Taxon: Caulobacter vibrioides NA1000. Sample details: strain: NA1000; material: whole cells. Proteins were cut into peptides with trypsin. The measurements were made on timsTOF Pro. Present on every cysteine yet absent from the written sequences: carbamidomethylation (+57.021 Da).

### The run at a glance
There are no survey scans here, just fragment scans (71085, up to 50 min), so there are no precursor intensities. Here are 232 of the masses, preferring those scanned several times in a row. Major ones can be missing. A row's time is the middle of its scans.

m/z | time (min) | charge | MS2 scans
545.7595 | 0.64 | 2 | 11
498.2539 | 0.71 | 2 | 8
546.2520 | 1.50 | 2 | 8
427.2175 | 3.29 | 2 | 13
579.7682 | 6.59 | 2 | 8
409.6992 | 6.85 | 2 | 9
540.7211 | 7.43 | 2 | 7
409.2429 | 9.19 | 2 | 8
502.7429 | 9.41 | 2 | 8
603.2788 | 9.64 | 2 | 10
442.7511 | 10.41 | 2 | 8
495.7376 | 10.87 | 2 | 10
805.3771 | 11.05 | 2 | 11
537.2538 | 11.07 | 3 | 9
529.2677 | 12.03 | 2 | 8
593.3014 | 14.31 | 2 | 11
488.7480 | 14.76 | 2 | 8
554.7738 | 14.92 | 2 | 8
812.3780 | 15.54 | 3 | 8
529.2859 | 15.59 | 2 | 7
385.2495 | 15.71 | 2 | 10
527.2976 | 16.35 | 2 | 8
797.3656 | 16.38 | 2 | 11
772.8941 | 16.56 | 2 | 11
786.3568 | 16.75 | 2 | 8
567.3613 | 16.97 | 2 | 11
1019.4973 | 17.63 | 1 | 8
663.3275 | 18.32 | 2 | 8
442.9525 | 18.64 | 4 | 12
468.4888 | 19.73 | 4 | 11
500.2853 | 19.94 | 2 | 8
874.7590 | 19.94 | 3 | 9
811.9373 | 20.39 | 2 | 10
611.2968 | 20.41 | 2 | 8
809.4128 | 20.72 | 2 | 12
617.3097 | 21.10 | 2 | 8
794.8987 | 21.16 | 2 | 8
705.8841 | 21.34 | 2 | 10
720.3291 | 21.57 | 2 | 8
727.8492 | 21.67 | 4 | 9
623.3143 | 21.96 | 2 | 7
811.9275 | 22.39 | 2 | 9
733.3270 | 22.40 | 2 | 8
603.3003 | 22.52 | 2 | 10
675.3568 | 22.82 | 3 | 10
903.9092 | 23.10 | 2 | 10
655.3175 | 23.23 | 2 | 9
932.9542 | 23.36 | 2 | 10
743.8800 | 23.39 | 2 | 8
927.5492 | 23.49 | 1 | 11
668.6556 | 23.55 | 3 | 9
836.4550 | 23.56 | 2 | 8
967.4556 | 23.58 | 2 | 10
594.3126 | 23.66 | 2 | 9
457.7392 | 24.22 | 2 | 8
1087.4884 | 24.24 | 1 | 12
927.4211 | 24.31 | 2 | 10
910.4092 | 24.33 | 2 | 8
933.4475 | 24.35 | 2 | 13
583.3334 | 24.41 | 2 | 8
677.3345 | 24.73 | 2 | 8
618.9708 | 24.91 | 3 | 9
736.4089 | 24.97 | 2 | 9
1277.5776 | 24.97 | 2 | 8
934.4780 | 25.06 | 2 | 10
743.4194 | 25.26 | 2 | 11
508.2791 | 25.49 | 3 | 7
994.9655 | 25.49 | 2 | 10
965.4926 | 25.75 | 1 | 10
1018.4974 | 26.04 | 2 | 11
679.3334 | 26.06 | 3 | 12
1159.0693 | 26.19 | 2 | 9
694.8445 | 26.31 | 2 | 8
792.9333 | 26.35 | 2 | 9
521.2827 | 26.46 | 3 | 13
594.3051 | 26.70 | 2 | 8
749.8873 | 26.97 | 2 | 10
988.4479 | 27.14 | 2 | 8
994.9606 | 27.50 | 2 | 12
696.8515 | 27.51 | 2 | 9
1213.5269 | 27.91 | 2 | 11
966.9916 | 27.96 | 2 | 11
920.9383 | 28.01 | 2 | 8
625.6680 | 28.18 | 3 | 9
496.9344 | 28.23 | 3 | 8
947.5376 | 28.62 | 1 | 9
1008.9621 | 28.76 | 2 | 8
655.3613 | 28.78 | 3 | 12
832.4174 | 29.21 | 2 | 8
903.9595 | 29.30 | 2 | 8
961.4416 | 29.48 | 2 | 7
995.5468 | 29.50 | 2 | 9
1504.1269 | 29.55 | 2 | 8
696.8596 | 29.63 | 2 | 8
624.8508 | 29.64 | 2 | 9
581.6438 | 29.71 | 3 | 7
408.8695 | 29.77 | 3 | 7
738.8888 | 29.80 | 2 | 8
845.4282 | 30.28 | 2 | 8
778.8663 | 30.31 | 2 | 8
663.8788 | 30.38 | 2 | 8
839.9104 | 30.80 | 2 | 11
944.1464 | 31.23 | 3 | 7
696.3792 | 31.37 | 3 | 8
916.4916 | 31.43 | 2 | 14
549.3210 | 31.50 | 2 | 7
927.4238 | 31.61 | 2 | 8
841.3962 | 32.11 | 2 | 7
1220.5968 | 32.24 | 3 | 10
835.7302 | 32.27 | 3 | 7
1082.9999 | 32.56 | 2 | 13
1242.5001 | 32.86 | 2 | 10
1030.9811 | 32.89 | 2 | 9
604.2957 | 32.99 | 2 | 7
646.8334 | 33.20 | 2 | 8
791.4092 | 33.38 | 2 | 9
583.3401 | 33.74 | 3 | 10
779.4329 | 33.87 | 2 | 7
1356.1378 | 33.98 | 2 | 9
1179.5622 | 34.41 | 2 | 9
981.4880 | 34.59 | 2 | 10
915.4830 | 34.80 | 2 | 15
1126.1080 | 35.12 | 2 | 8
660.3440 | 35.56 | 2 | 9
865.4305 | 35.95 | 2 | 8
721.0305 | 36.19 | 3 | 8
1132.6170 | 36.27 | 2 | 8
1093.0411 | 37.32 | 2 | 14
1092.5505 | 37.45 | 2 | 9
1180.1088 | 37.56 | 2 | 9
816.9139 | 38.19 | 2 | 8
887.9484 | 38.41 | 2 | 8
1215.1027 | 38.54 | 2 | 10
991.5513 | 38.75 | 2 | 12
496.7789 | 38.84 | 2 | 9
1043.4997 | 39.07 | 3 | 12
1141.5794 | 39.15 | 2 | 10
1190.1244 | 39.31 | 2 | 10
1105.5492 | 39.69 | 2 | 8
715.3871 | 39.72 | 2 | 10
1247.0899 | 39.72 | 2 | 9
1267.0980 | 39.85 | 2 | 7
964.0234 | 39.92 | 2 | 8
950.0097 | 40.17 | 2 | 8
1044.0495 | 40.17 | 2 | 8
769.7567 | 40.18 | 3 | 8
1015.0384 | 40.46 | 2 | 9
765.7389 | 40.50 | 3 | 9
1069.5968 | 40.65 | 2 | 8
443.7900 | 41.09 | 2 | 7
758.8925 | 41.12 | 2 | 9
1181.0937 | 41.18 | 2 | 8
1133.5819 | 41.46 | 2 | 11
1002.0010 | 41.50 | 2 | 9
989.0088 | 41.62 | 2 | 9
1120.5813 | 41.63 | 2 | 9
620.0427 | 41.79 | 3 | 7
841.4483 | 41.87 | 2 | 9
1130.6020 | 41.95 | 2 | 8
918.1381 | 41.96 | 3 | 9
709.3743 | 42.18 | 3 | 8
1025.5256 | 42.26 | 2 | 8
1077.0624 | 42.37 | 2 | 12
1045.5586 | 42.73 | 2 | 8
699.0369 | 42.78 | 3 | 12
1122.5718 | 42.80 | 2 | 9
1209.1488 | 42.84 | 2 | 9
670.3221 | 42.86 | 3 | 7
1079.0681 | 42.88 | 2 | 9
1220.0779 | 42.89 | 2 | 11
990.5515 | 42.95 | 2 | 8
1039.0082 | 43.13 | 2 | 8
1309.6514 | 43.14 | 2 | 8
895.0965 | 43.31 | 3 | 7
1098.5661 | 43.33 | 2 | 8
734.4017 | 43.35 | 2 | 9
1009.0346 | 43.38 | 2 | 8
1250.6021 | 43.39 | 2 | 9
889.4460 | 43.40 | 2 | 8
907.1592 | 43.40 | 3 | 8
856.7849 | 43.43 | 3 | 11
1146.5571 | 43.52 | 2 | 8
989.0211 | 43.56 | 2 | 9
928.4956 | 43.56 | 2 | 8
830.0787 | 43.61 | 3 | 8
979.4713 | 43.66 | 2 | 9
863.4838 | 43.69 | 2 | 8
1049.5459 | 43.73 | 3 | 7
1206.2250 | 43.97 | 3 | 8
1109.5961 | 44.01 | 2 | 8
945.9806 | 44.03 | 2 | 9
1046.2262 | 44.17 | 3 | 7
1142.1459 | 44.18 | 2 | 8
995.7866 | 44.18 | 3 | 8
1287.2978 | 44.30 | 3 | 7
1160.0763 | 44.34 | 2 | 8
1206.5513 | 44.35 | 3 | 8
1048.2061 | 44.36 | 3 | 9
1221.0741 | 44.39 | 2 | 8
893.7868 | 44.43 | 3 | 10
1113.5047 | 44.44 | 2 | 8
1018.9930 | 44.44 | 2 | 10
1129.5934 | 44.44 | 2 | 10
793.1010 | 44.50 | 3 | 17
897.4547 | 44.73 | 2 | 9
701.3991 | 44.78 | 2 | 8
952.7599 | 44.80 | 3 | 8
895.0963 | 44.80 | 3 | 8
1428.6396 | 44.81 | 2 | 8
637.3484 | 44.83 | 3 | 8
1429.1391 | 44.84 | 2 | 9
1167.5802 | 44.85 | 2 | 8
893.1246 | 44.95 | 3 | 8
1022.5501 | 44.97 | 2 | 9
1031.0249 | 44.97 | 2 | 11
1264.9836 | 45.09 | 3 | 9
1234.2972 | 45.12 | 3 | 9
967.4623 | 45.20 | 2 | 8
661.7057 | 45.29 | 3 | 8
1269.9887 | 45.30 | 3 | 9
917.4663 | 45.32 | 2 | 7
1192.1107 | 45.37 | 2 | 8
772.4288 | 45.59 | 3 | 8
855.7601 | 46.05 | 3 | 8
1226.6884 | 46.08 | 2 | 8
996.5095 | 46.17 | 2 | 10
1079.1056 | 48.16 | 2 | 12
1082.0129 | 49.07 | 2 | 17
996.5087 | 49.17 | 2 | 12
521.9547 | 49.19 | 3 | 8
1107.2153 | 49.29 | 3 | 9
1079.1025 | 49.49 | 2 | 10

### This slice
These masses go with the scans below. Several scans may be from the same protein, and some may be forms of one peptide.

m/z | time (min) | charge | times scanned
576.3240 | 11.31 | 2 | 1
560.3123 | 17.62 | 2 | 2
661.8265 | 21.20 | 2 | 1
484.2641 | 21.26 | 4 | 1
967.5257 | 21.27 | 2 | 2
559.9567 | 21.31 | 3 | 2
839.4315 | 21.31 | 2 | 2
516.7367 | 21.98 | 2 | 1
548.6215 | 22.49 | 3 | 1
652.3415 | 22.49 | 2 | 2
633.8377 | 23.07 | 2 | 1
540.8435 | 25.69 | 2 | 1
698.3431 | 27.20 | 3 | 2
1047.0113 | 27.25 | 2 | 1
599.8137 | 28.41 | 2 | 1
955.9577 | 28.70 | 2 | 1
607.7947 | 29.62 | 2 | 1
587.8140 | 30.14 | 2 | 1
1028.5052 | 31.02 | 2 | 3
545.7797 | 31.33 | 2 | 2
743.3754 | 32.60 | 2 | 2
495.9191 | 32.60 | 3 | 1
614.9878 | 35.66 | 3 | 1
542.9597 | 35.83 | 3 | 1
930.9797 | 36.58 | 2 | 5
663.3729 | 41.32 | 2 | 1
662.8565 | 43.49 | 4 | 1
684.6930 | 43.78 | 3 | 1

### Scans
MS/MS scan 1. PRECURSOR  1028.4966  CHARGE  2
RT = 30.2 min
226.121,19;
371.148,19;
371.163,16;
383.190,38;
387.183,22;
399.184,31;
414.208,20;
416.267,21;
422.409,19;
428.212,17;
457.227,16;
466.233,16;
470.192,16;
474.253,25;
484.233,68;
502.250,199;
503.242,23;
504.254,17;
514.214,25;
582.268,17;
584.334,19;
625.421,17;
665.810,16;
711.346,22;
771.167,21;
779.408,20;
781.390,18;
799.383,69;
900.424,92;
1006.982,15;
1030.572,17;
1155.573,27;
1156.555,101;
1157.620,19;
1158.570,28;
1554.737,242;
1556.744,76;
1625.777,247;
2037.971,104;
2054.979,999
Annotated peaks: b13+ at 1556.74; y6-H2O+ at 711.35
Sequence: MRDPDLQTALWNDPDLR
ID confidence: tentative, 60%
Alternatives: TDTIAPEATPEGAEAGQAGIR isolated at M+1 - speculative, 15%
More than one sequence is compatible with the scan.

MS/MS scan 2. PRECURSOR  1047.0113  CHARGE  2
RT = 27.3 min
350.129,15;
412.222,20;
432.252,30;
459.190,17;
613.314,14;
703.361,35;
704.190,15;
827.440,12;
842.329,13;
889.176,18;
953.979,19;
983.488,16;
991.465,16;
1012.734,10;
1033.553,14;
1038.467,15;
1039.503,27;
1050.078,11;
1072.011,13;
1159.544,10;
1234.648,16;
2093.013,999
Annotated peaks: y4+ at 432.25; y6+ at 703.36; y17++ at 953.98; b3+ at 350.13; precursor+ at 2093.01
Sequence: ADYLVAVADNDDKRDPTSK
ID confidence: tentative, 60%
Alternatives: none

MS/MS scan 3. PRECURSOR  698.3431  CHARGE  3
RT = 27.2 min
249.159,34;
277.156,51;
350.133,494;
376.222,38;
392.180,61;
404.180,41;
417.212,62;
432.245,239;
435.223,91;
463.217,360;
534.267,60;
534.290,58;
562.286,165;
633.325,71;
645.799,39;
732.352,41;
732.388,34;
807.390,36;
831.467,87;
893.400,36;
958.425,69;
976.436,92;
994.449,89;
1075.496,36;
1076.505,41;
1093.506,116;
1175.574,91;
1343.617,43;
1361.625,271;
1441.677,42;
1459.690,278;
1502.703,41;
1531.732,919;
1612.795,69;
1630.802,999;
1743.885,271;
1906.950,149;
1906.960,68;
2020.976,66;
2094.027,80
Annotated peaks: y4+ at 432.25; y7+ at 831.47; y10+ at 1175.57; y11++ at 645.80; y12+ at 1361.63; y14+ at 1531.73; y15+ at 1630.80; y16+ at 1743.89; y17+ at 1906.95; b3+ at 350.13; b4+ at 463.22; b5+ at 562.29; b6+ at 633.33; b7+ at 732.39; y12-H2O+ at 1343.62; y15-H2O+ at 1612.80; y15-NH3++ at 807.39; a4+ at 435.22; a5+ at 534.29; int YL-CO at 249.16; int YL at 277.16; int YLV at 376.22; int DYL at 392.18
Sequence: ADYLVAVADNDDKRDPTSK
ID confidence: firm, 99%
Alternatives: none

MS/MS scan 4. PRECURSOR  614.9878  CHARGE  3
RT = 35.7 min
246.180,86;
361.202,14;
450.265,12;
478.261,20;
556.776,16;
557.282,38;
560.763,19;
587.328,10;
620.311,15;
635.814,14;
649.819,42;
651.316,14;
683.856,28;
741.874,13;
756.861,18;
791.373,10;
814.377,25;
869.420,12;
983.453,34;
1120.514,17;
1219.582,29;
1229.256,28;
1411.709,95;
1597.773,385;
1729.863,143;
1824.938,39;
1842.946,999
Annotated peaks: y2+ at 246.18; y3+ at 361.20; y15+ at 1729.86; b5+ at 478.26; b10++ at 556.78; b11++ at 649.82; b12+ at 1411.71; b13++ at 741.87; b14+ at 1597.77; b8-NH3+ at 869.42; precursor+ at 1842.95
Sequence: ID[-18.0106]GPLHDRPEWLADVK
ID confidence: speculative, 25%
Alternatives: IDGPLHD[-18.0106]RPEWLADVK - speculative, 10%
The doubt is over which residue is modified.

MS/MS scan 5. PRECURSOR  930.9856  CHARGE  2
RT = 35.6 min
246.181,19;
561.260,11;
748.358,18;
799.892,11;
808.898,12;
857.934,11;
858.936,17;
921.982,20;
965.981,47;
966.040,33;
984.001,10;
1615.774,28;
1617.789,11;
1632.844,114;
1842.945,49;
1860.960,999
Annotated peaks: y2+ at 246.18; y14+ at 1632.84; b7+ at 748.36; b14+ at 1615.77; b15++ at 857.93; b14-NH3++ at 799.89; precursor-H2O++ at 921.98; precursor+ at 1860.96
Sequence: IDGPLHDRPEWLADVK
ID confidence: good, 90%
Alternatives: none

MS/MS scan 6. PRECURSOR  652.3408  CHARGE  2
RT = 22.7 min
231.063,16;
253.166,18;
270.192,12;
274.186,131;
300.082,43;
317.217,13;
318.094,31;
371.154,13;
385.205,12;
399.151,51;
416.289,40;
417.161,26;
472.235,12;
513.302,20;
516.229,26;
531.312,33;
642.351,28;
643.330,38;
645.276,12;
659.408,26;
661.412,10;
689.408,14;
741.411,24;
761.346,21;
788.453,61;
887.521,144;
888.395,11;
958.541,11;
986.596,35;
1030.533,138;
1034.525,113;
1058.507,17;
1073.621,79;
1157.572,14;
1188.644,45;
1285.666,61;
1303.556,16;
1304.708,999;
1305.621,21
Annotated peaks: y3+ at 317.22; y4+ at 416.29; y5+ at 531.31; y6+ at 659.41; y7+ at 788.45; y8+ at 887.52; y9+ at 986.60; y10+ at 1073.62; y11+ at 1188.64; b2+ at 231.06; b3+ at 318.09; b4+ at 417.16; b5+ at 516.23; b6+ at 645.28; b8+ at 888.40; b10+ at 1058.51; b11+ at 1157.57; y5-H2O+ at 513.30; b3-H2O+ at 300.08; b4-H2O+ at 399.15; precursor-H2O++ at 643.33
Sequence: DDSVVEKDVAVK
ID confidence: firm, 99%
Alternatives: none

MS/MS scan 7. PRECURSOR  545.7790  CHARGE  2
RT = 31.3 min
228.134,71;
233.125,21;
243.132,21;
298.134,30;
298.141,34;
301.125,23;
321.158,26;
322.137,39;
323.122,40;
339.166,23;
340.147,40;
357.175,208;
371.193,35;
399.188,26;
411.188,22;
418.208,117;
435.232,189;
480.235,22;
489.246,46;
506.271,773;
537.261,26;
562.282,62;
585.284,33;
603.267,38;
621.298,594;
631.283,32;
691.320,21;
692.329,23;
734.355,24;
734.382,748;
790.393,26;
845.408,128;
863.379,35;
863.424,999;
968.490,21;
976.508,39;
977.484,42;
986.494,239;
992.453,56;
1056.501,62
Annotated peaks: y3+ at 435.23; y4+ at 506.27; y5+ at 621.30; y6+ at 734.38; y7+ at 863.42; y8+ at 976.51; b2+ at 228.13; b3+ at 357.18; b5+ at 585.28; y2-NH3+ at 321.16; y3-NH3+ at 418.21; y4-NH3+ at 489.25; y7-H2O+ at 845.41; b3-H2O+ at 339.17; b3-NH3+ at 340.15; precursor-NH3++ at 537.26; int LE at 243.13
Sequence: NLELDAPYR
ID confidence: firm, 99%
Alternatives: none

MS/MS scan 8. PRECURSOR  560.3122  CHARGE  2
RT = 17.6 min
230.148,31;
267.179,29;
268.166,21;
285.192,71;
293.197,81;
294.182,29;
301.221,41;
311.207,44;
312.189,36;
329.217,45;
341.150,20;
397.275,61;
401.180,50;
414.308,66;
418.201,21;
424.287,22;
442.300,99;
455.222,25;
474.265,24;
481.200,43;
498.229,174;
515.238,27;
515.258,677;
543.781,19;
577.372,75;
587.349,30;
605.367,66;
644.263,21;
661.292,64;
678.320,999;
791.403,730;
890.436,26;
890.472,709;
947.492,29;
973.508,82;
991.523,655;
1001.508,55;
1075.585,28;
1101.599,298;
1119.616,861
Annotated peaks: y3+ at 418.20; y4+ at 515.26; y5+ at 678.32; y6+ at 791.40; y7+ at 890.47; y8+ at 991.52; b2+ at 230.15; b3+ at 329.22; b4+ at 442.30; b5+ at 605.37; y3-NH3+ at 401.18; y4-NH3+ at 498.23; y5-NH3+ at 661.29; y8-H2O+ at 973.51; b3-H2O+ at 311.21; b3-NH3+ at 312.19; b4-H2O+ at 424.29; b5-H2O+ at 587.35; b5-H2O++ at 294.18; a3+ at 301.22; a4+ at 414.31; a5+ at 577.37; precursor+ at 1119.62
Sequence: KTVIYPNER
ID confidence: firm, 99%
Alternatives: none

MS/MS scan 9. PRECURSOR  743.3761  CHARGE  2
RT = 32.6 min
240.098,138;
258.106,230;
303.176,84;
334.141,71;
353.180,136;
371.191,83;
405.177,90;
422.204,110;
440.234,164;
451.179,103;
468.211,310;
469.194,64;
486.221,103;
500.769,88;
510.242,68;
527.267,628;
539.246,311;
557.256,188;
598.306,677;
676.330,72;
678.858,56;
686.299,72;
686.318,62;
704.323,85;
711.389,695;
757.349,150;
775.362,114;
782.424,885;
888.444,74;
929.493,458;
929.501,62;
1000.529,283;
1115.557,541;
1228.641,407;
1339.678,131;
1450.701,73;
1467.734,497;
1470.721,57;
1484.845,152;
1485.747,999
Annotated peaks: y2+ at 303.18; y3+ at 440.23; y4+ at 527.27; y5+ at 598.31; y6+ at 711.39; y7+ at 782.42; y8+ at 929.49; y9+ at 1000.53; y9++ at 500.77; y10+ at 1115.56; y11+ at 1228.64; y12++ at 678.86; b2+ at 258.11; b3+ at 371.19; b4+ at 486.22; b5+ at 557.26; b6+ at 704.32; b7+ at 775.36; b8+ at 888.44; y4-NH3+ at 510.24; y12-NH3+ at 1339.68; b2-H2O+ at 240.10; b3-H2O+ at 353.18; b4-H2O+ at 468.21; b4-NH3+ at 469.19; b5-H2O+ at 539.25; b6-H2O+ at 686.32; b7-H2O+ at 757.35; a6+ at 676.33; precursor+ at 1485.75; int DAF at 334.14; int DAFA at 405.18
Sequence: EQLDAFALASHQR
ID confidence: firm, 99%
Alternatives: none

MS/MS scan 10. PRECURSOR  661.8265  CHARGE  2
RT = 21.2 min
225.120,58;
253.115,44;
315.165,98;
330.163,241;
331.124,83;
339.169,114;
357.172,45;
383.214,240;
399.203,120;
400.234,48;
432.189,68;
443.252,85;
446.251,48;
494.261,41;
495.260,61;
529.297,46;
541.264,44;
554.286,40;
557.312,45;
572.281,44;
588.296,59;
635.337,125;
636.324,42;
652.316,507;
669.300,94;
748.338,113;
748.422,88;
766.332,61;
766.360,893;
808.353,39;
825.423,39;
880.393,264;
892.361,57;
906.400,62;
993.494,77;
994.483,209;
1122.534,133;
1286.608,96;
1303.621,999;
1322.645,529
Annotated peaks: y3+ at 383.21; y6+ at 669.30; y7+ at 766.36; y8+ at 880.39; y9+ at 993.49; y10+ at 1122.53; b3+ at 330.16; b4+ at 443.25; b8+ at 825.42; y7-H2O+ at 748.34; y8-NH3++ at 432.19; b6-H2O+ at 636.32; precursor+ at 1322.65
Sequence: SLELNPGNDHAR
ID confidence: firm, 99%
Alternatives: none

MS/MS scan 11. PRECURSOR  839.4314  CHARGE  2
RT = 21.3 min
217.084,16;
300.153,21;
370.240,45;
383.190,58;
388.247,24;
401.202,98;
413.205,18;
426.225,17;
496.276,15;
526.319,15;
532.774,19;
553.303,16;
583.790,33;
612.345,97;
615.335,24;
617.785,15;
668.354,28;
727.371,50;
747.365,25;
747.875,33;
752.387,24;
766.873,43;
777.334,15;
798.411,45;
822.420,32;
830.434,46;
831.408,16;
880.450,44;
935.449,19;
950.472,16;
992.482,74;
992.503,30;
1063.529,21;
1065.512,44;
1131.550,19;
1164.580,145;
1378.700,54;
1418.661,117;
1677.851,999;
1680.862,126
Annotated peaks: y5+ at 612.35; y6+ at 727.37; y7+ at 798.41; y9+ at 992.48; y10+ at 1063.53; y11+ at 1164.58; y13+ at 1378.70; y14++ at 747.37; b3+ at 300.15; b4+ at 401.20; b6+ at 615.34; b9+ at 880.45; b14+ at 1418.66; b4-H2O+ at 383.19; b5-H2O+ at 496.28; b7-H2O+ at 668.35; precursor-H2O++ at 830.43; precursor+ at 1677.85
Sequence: AIDTITAGHADSHQLK
ID confidence: firm, 99%
Alternatives: none

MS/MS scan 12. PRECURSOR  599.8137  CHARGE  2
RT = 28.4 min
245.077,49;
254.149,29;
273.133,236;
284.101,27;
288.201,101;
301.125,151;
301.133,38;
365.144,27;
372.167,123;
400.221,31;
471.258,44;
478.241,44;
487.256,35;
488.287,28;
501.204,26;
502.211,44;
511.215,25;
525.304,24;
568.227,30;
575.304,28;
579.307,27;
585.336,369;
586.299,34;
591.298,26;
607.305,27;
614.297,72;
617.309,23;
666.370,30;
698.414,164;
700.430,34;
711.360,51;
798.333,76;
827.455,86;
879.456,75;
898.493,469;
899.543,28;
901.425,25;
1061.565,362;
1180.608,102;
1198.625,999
Annotated peaks: y2+ at 288.20; y4+ at 488.29; y5+ at 585.34; y6+ at 698.41; y7+ at 827.46; y8+ at 898.49; y9+ at 1061.57; b2+ at 301.13; b3+ at 372.17; b4+ at 501.20; b5+ at 614.30; b6+ at 711.36; y3-NH3+ at 400.22; y4-NH3+ at 471.26; a2+ at 273.13; a5+ at 586.30; precursor-NH3++ at 591.30; precursor+ at 1198.63
Sequence: HYAELPAELR
ID confidence: firm, 99%
Alternatives: none

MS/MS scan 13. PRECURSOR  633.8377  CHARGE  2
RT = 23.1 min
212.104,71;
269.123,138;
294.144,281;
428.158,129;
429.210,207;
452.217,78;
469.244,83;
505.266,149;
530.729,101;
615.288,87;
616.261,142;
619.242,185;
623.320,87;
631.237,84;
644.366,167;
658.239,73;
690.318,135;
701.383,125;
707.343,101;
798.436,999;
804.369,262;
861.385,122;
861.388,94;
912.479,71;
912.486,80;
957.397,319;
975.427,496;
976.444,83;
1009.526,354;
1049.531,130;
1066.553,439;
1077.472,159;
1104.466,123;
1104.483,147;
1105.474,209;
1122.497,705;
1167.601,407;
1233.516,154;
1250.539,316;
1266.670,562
Annotated peaks: y6+ at 644.37; y7+ at 701.38; y8+ at 798.44; y9+ at 912.48; y10+ at 1009.53; y10++ at 505.27; y11+ at 1066.55; y12+ at 1167.60; b5+ at 469.24; b7+ at 623.32; y11-NH3+ at 1049.53; b5-NH3+ at 452.22; precursor+ at 1266.67; int GPN at 269.12
Sequence: VTGPNPGPDATLK
ID confidence: firm, 99%
Alternatives: none

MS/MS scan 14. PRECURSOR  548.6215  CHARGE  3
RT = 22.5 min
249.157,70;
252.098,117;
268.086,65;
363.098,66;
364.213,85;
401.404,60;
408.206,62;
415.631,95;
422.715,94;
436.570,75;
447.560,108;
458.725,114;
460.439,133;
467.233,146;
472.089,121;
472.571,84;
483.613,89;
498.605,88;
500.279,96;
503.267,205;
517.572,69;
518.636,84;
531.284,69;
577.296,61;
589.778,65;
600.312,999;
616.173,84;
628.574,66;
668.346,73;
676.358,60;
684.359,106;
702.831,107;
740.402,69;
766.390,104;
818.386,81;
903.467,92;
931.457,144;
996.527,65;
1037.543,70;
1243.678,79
Annotated peaks: y4+ at 503.27; y5+ at 600.31; y12++ at 684.36; b7++ at 422.72; b8+ at 931.46; a2+ at 249.16; a8+ at 903.47
Sequence: LYERPGQSLPEAQR
ID confidence: good, 85%
Alternatives: none

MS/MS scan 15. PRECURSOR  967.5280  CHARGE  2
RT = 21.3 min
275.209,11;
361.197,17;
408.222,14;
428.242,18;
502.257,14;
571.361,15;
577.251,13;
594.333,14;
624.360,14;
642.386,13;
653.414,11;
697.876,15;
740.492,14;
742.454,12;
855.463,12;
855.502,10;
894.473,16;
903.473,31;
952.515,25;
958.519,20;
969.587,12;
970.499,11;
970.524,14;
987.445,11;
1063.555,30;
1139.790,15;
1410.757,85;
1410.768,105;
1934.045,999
Annotated peaks: y2+ at 275.21; y5+ at 653.41; y7+ at 855.46; y9+ at 1063.56; y17++ at 903.47; b6+ at 642.39; b17++ at 894.47; b6-H2O+ at 624.36; precursor-H2O++ at 958.52; precursor+ at 1934.05
Sequence: KAIDTITAGHADSHQLKK
ID confidence: good, 90%
Alternatives: none

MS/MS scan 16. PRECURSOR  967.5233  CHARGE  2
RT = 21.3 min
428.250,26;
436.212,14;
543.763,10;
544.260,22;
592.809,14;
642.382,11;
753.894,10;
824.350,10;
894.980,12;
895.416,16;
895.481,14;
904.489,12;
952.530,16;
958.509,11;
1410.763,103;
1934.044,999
Annotated peaks: y14++ at 753.89; b4+ at 428.25; b6+ at 642.38; y17-NH3++ at 894.98; precursor-H2O++ at 958.51; precursor+ at 1934.04; y17-NH3++ iso1 at 895.48
Sequence: KAIDTITAGHADSHQLKK
ID confidence: tentative, 60%
Alternatives: none

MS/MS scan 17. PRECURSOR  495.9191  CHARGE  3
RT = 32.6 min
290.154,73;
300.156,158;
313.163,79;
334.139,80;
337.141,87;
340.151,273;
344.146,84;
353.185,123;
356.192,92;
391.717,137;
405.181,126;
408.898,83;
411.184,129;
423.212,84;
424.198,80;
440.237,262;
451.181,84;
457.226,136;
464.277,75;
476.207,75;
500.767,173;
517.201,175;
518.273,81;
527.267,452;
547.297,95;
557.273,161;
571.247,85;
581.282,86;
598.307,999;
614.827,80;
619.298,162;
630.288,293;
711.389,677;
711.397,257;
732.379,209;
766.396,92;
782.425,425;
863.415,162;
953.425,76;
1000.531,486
Same neutral mass as scan 9, at another charge and at about the same time. The peaks in common include that scan's y3+, y4+, y5+, y6+, y7+, y9+ and y9++.
Annotated peaks: y3+ at 440.24; y4+ at 527.27; y5+ at 598.31; y6+ at 711.39; y7+ at 782.43; y7++ at 391.72; y9+ at 1000.53; y9++ at 500.77; y11++ at 614.83; y3-NH3+ at 423.21; y5-NH3+ at 581.28; b3-H2O+ at 353.19; int LDA at 300.16; int DAF at 334.14
Sequence: EQLDAFALASHQR
ID confidence: firm, 99%
Alternatives: none

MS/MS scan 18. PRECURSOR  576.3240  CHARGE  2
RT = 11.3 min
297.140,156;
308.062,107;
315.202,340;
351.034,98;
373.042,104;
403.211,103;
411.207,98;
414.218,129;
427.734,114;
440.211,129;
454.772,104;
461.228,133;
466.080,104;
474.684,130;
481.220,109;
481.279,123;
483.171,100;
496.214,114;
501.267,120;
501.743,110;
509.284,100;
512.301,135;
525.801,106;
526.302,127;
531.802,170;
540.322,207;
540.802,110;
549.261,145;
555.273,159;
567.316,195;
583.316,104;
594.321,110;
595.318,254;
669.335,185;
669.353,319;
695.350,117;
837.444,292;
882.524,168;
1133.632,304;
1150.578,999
Annotated peaks: no ion series assigned
Sequence: unassigned

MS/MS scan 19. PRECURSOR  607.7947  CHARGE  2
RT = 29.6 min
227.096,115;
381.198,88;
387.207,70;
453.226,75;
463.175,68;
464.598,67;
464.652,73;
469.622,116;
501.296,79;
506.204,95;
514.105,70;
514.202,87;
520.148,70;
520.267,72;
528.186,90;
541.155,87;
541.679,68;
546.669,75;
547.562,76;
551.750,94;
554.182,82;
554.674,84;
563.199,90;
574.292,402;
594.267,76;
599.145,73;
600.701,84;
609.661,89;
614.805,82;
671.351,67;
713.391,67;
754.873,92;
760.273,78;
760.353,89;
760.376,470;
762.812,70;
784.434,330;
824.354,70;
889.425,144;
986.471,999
Annotated peaks: y5+ at 574.29; y6+ at 760.38; y7+ at 889.43; y8+ at 986.47
Sequence: LDPEWGEVNR
ID confidence: good, 90%
Alternatives: none

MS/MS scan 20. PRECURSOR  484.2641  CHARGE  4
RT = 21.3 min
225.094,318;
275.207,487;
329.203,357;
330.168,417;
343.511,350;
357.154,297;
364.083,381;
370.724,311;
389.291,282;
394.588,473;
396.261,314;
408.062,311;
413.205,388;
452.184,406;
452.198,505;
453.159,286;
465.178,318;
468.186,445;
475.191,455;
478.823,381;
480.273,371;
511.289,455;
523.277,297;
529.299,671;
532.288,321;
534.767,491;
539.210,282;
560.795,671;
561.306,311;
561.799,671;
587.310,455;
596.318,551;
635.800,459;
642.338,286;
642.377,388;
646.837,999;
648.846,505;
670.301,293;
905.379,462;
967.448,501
Annotated peaks: y2+ at 275.21; y6++ at 370.72; y9++ at 532.29; y10++ at 560.80; y11++ at 596.32; y12++ at 646.84; b5+ at 529.30; b6+ at 642.38; y9-H2O++ at 523.28; y11-H2O++ at 587.31; b5-H2O+ at 511.29; int IDT at 330.17; int DSHQ at 468.19
Sequence: KAIDTITAGHADSHQLKK
ID confidence: good, 90%
Alternatives: none

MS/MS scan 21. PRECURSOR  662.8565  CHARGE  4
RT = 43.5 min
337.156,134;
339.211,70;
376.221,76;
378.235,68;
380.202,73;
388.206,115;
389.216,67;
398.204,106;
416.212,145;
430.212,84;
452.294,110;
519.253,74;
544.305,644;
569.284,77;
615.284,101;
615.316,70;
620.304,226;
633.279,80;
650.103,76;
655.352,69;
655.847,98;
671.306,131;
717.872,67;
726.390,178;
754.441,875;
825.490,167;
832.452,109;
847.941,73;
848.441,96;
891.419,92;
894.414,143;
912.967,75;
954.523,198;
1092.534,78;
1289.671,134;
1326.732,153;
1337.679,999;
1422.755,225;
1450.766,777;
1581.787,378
Annotated peaks: y3+ at 376.22; y5+ at 544.31; y7+ at 754.44; y8+ at 825.49; y9+ at 954.52; b3+ at 388.21; b4+ at 519.25; b5+ at 620.30; b7+ at 832.45; b12+ at 1337.68; b13+ at 1450.77; b14+ at 1581.79; b15++ at 847.94; int PATQ at 398.20; b15++ iso1 at 848.44
Sequence: IHHMTVIGHDPVIMLEAPIPATQK
ID confidence: firm, 99%
Alternatives: none

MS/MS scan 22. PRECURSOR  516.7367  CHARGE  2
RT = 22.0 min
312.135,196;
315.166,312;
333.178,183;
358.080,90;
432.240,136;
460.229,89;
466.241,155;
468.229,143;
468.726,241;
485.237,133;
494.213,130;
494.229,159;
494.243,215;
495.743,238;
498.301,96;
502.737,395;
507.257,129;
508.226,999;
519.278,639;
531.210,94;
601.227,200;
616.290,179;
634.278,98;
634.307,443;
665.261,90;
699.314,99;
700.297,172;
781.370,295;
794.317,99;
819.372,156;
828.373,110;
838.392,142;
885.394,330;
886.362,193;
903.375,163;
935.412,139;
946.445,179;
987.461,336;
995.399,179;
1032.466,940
Annotated peaks: y3+ at 333.18; y5+ at 519.28; y6+ at 634.31; y7+ at 781.37; y8+ at 838.39; y9++ at 468.23; b6+ at 601.23; b7+ at 700.30; b9+ at 886.36; y3-H2O+ at 315.17; y6-H2O+ at 616.29; precursor-NH3++ at 508.23; precursor+ at 1032.47
Sequence: N[-17.0265]PGFDSVEGK
ID confidence: good, 90%
Alternatives: none

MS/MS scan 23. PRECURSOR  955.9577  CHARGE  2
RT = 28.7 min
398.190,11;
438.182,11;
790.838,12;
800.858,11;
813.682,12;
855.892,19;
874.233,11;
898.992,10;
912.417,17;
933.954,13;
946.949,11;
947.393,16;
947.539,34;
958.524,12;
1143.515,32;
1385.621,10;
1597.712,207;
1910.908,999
Annotated peaks: y8+ at 912.42; y13+ at 1385.62; y15+ at 1597.71; y16++ at 855.89; y15-NH3++ at 790.84; precursor-H2O++ at 946.95; precursor+ at 1910.91
Sequence: VTLPDGSVETHDADEGIR
ID confidence: tentative, 60%
Alternatives: none

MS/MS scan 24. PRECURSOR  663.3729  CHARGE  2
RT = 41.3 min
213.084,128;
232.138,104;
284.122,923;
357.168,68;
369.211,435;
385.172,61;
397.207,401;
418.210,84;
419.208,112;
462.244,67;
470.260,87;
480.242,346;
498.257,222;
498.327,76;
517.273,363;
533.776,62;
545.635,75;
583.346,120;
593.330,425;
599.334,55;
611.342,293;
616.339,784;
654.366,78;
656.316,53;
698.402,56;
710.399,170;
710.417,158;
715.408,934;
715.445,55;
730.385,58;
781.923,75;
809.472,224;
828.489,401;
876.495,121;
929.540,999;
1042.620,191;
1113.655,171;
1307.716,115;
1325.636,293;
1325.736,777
Annotated peaks: y2+ at 232.14; y4+ at 418.21; y5+ at 517.27; y6+ at 616.34; y7+ at 715.41; y8+ at 828.49; y9+ at 929.54; y10+ at 1042.62; y11+ at 1113.66; b2+ at 213.08; b3+ at 284.12; b4+ at 397.21; b5+ at 498.26; b6+ at 611.34; b7+ at 710.42; b8+ at 809.47; b5-H2O+ at 480.24; b6-H2O+ at 593.33; a4+ at 369.21; a5+ at 470.26; a6+ at 583.35; precursor-H2O++ at 654.37; precursor+ at 1325.74
Sequence: PDAITLVVVADGR
ID confidence: firm, 99%
Alternatives: none

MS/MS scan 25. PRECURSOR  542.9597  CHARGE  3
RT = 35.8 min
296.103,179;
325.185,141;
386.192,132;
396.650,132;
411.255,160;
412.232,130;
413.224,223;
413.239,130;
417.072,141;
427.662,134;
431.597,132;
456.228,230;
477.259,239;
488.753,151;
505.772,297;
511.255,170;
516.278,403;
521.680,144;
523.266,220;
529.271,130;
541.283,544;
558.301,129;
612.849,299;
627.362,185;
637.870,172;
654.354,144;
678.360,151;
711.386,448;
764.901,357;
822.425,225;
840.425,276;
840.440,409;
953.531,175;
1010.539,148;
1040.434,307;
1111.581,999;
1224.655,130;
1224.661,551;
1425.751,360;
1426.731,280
Annotated peaks: y3+ at 413.22; y4+ at 541.28; y6+ at 711.39; y7+ at 840.43; y8+ at 953.53; y8++ at 477.26; y9+ at 1010.54; y9++ at 505.77; y10+ at 1111.58; y11+ at 1224.66; y11++ at 612.85; y12++ at 678.36; y13+ at 1426.73; b5+ at 516.28; y4-H2O+ at 523.27; y7-H2O+ at 822.43; int IEGL at 413.24
Sequence: VTAMLTGIEGLQTHR
ID confidence: firm, 99%
Alternatives: none

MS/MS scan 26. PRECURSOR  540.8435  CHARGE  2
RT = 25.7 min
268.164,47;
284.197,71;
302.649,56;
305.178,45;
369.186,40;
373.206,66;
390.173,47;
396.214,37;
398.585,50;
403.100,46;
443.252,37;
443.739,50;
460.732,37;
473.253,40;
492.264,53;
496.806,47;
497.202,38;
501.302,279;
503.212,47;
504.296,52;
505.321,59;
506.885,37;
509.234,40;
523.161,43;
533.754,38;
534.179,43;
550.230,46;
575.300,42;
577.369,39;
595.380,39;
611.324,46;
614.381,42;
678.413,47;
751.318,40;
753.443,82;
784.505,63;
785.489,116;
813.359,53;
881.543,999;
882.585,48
Annotated peaks: y3+ at 305.18; y5+ at 501.30; y6+ at 614.38; y8+ at 784.51; y9+ at 881.54; y10++ at 505.32; y10-NH3++ at 496.81; int PGL at 268.16; int GLL at 284.20; int PGLLPV at 577.37
Sequence: AKPGLLPVTGK
ID confidence: firm, 99%
Alternatives: none

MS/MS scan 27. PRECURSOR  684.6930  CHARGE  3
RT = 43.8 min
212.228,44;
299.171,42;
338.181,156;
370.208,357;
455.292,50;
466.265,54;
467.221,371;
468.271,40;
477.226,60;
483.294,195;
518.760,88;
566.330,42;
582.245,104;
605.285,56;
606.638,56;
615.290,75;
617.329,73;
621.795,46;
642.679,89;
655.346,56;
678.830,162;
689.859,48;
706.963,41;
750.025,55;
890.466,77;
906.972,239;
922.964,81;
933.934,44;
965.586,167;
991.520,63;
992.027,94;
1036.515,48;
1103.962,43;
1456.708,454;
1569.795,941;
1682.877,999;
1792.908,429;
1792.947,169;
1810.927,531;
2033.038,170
Annotated peaks: y2+ at 338.18; y3+ at 467.22; y4+ at 582.25; y9++ at 621.80; y11+ at 1456.71; y12+ at 1569.80; y13+ at 1682.88; y14+ at 1810.93; b4+ at 370.21; b5+ at 483.29; y7-H2O++ at 477.23; y14-H2O+ at 1792.91; b5-NH3+ at 466.27; int GLQ at 299.17
Sequence: AGLQIITIRDELFDEYR
ID confidence: firm, 99%
Alternatives: none

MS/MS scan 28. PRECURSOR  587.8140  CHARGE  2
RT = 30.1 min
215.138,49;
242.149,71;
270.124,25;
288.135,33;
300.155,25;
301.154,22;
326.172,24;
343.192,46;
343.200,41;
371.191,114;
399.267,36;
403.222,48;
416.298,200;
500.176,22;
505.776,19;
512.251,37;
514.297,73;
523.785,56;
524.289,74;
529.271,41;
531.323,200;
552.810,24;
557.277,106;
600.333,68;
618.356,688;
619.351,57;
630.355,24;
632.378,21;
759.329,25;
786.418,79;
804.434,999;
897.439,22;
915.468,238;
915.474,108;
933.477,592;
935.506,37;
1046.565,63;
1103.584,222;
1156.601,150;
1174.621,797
Annotated peaks: y3+ at 416.30; y4+ at 531.32; y5+ at 618.36; y6+ at 804.43; y7+ at 933.48; y8+ at 1046.57; y8++ at 523.79; y9+ at 1103.58; b3+ at 242.15; b4+ at 371.19; b5+ at 557.28; b7+ at 759.33; y3-NH3+ at 399.27; y4-NH3+ at 514.30; y6-H2O+ at 786.42; y7-H2O+ at 915.47; precursor+ at 1174.62; int GLE at 300.16
Sequence: AGLEWSDLKR
ID confidence: firm, 99%
Alternatives: none

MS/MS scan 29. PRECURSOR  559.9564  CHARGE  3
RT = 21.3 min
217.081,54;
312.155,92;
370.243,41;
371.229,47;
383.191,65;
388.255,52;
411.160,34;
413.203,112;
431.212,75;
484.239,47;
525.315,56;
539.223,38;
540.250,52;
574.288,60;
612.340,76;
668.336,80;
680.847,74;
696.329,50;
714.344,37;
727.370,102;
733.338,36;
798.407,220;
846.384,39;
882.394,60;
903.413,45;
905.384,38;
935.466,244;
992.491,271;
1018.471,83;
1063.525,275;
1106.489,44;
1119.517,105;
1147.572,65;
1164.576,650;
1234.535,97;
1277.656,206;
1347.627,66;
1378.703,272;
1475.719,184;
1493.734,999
Same neutral mass as scan 11, in a different charge state and at about the same time. Shared peaks include scan 11's y5+, y6+, y7+, y9+, y10+, y11+ and y13+.
Annotated peaks: y3+ at 388.26; y4+ at 525.32; y5+ at 612.34; y6+ at 727.37; y7+ at 798.41; y8+ at 935.47; y9+ at 992.49; y10+ at 1063.53; y11+ at 1164.58; y12+ at 1277.66; y13+ at 1378.70; y14+ at 1493.73; y3-H2O+ at 370.24; y3-NH3+ at 371.23; y13-H2O++ at 680.85; y14-H2O+ at 1475.72; b4-H2O+ at 383.19; int DT at 217.08; int HADS at 411.16; int DTIT at 431.21
Sequence: AIDTITAGHADSHQLK
ID confidence: firm, 99%
Alternatives: none

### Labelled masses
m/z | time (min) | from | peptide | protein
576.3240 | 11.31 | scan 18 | unknown | -
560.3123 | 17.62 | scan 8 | KTVIYPNER | nuoI
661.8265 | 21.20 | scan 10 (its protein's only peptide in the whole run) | SLELNPGNDHAR | Beta-lactamase (A0A0H3C672) (rests on one peptide)
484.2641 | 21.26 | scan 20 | KAIDTITAGHADSHQLKK | Amino acid transporter (A0A0H3C3Q5)
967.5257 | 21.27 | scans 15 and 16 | KAIDTITAGHADSHQLKK | Amino acid transporter (A0A0H3C3Q5)
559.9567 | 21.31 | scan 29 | AIDTITAGHADSHQLK | Amino acid transporter (A0A0H3C3Q5)
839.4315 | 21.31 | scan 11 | AIDTITAGHADSHQLK | Amino acid transporter (A0A0H3C3Q5)
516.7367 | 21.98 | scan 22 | N[-17.0265]PGFDSVEGK | Cobaltochelatase subunit CobS (A0A0H3CCB1)
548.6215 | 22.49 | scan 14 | LYERPGQSLPEAQR | Cyclopropane-fatty-acyl-phospholipid synthase (A0A0H3C6R6)
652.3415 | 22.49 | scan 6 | DDSVVEKDVAVK | Carboxymethylenebutenolidase (A0A0H3C9S8)
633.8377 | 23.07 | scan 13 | VTGPNPGPDATLK | Cyclopropane-fatty-acyl-phospholipid synthase (A0A0H3C6R6)
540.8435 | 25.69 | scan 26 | AKPGLLPVTGK | Penicillin acylase (A0A0H3C741)
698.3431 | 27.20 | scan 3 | ADYLVAVADNDDKRDPTSK | Carboxymethylenebutenolidase (A0A0H3C9S8)
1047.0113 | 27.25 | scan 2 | ADYLVAVADNDDKRDPTSK (uncertain) | Carboxymethylenebutenolidase (A0A0H3C9S8), if the peptide is right
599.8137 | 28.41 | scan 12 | HYAELPAELR | Penicillin acylase (A0A0H3C741)
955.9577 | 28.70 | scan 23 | VTLPDGSVETHDADEGIR (uncertain) | 3-ketoacyl-CoA thiolase (A0A0H3C6D4), if the peptide is right
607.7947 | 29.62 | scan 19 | LDPEWGEVNR | Penicillin acylase (A0A0H3C741)
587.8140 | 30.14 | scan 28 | AGLEWSDLKR | Cyclopropane-fatty-acyl-phospholipid synthase (A0A0H3C6R6)
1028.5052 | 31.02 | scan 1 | MRDPDLQTALWNDPDLR (uncertain) | Cyclopropane-fatty-acyl-phospholipid synthase (A0A0H3C6R6), if the peptide is right
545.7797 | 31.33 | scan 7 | NLELDAPYR | nuoI
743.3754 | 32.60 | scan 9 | EQLDAFALASHQR | 3-ketoacyl-CoA thiolase (A0A0H3C6D4)
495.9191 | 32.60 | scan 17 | EQLDAFALASHQR | 3-ketoacyl-CoA thiolase (A0A0H3C6D4)
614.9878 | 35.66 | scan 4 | ID[-18.0106]GPLHDRPEWLADVK (only a guess) | Host cell attachment protein (A0A0H3CAZ2), if the peptide is right
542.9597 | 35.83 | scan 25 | VTAMLTGIEGLQTHR | LytR/AlgR-family transcriptional regulator (A0A0H3CCC8)
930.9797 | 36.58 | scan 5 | IDGPLHDRPEWLADVK | Host cell attachment protein (A0A0H3CAZ2)
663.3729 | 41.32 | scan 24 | PDAITLVVVADGR | Host cell attachment protein (A0A0H3CAZ2)
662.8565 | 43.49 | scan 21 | IHHMTVIGHDPVIMLEAPIPATQK | 3-ketoacyl-CoA thiolase (A0A0H3C6D4)
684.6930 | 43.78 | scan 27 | AGLQIITIRDELFDEYR | Cyclopropane-fatty-acyl-phospholipid synthase (A0A0H3C6R6)

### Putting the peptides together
- Scans 3 and 6: 2 peptides of Carboxymethylenebutenolidase (CCNA_02443, A0A0H3C9S8). These scans cover residues 38-49 and 214-232 of its 286 residues. Scan 2 may belong here too.
- Scans 5 and 24: 2 peptides of Host cell attachment protein (CCNA_02604, A0A0H3CAZ2). These scans cover residues 3-15 and 25-40 of its 138 residues. Scan 4 may belong here too.
- Scans 7 and 8: 2 peptides of NADH-quinone oxidoreductase subunit I (nuoI, Q9A6Y4). These scans cover residues 33-41 and 155-163 of its 163 residues.
- Scans 9, 17 and 21: 2 peptides of 3-ketoacyl-CoA thiolase (CCNA_00820, A0A0H3C6D4). These scans cover residues 171-183 and 273-296 of its 390 residues. Scan 23 may belong here too.
- Scans 11, 15, 20 and 29: 2 peptides of Amino acid transporter (CCNA_00435, A0A0H3C3Q5). These scans cover residues 15-32 of its 483 residues. Scan 16 may belong here too.
- Scans 12, 19 and 26: 3 peptides of Penicillin acylase (CCNA_01077, A0A0H3C741). These scans cover residues 122-131, 152-162 and 586-595 of its 700 residues.
- Scans 13, 14, 27 and 28: 4 peptides of Cyclopropane-fatty-acyl-phospholipid synthase (CCNA_01494, A0A0H3C6R6). These scans cover residues 55-67, 170-183, 297-313 and 342-351 of its 413 residues. Scan 1 may belong here too.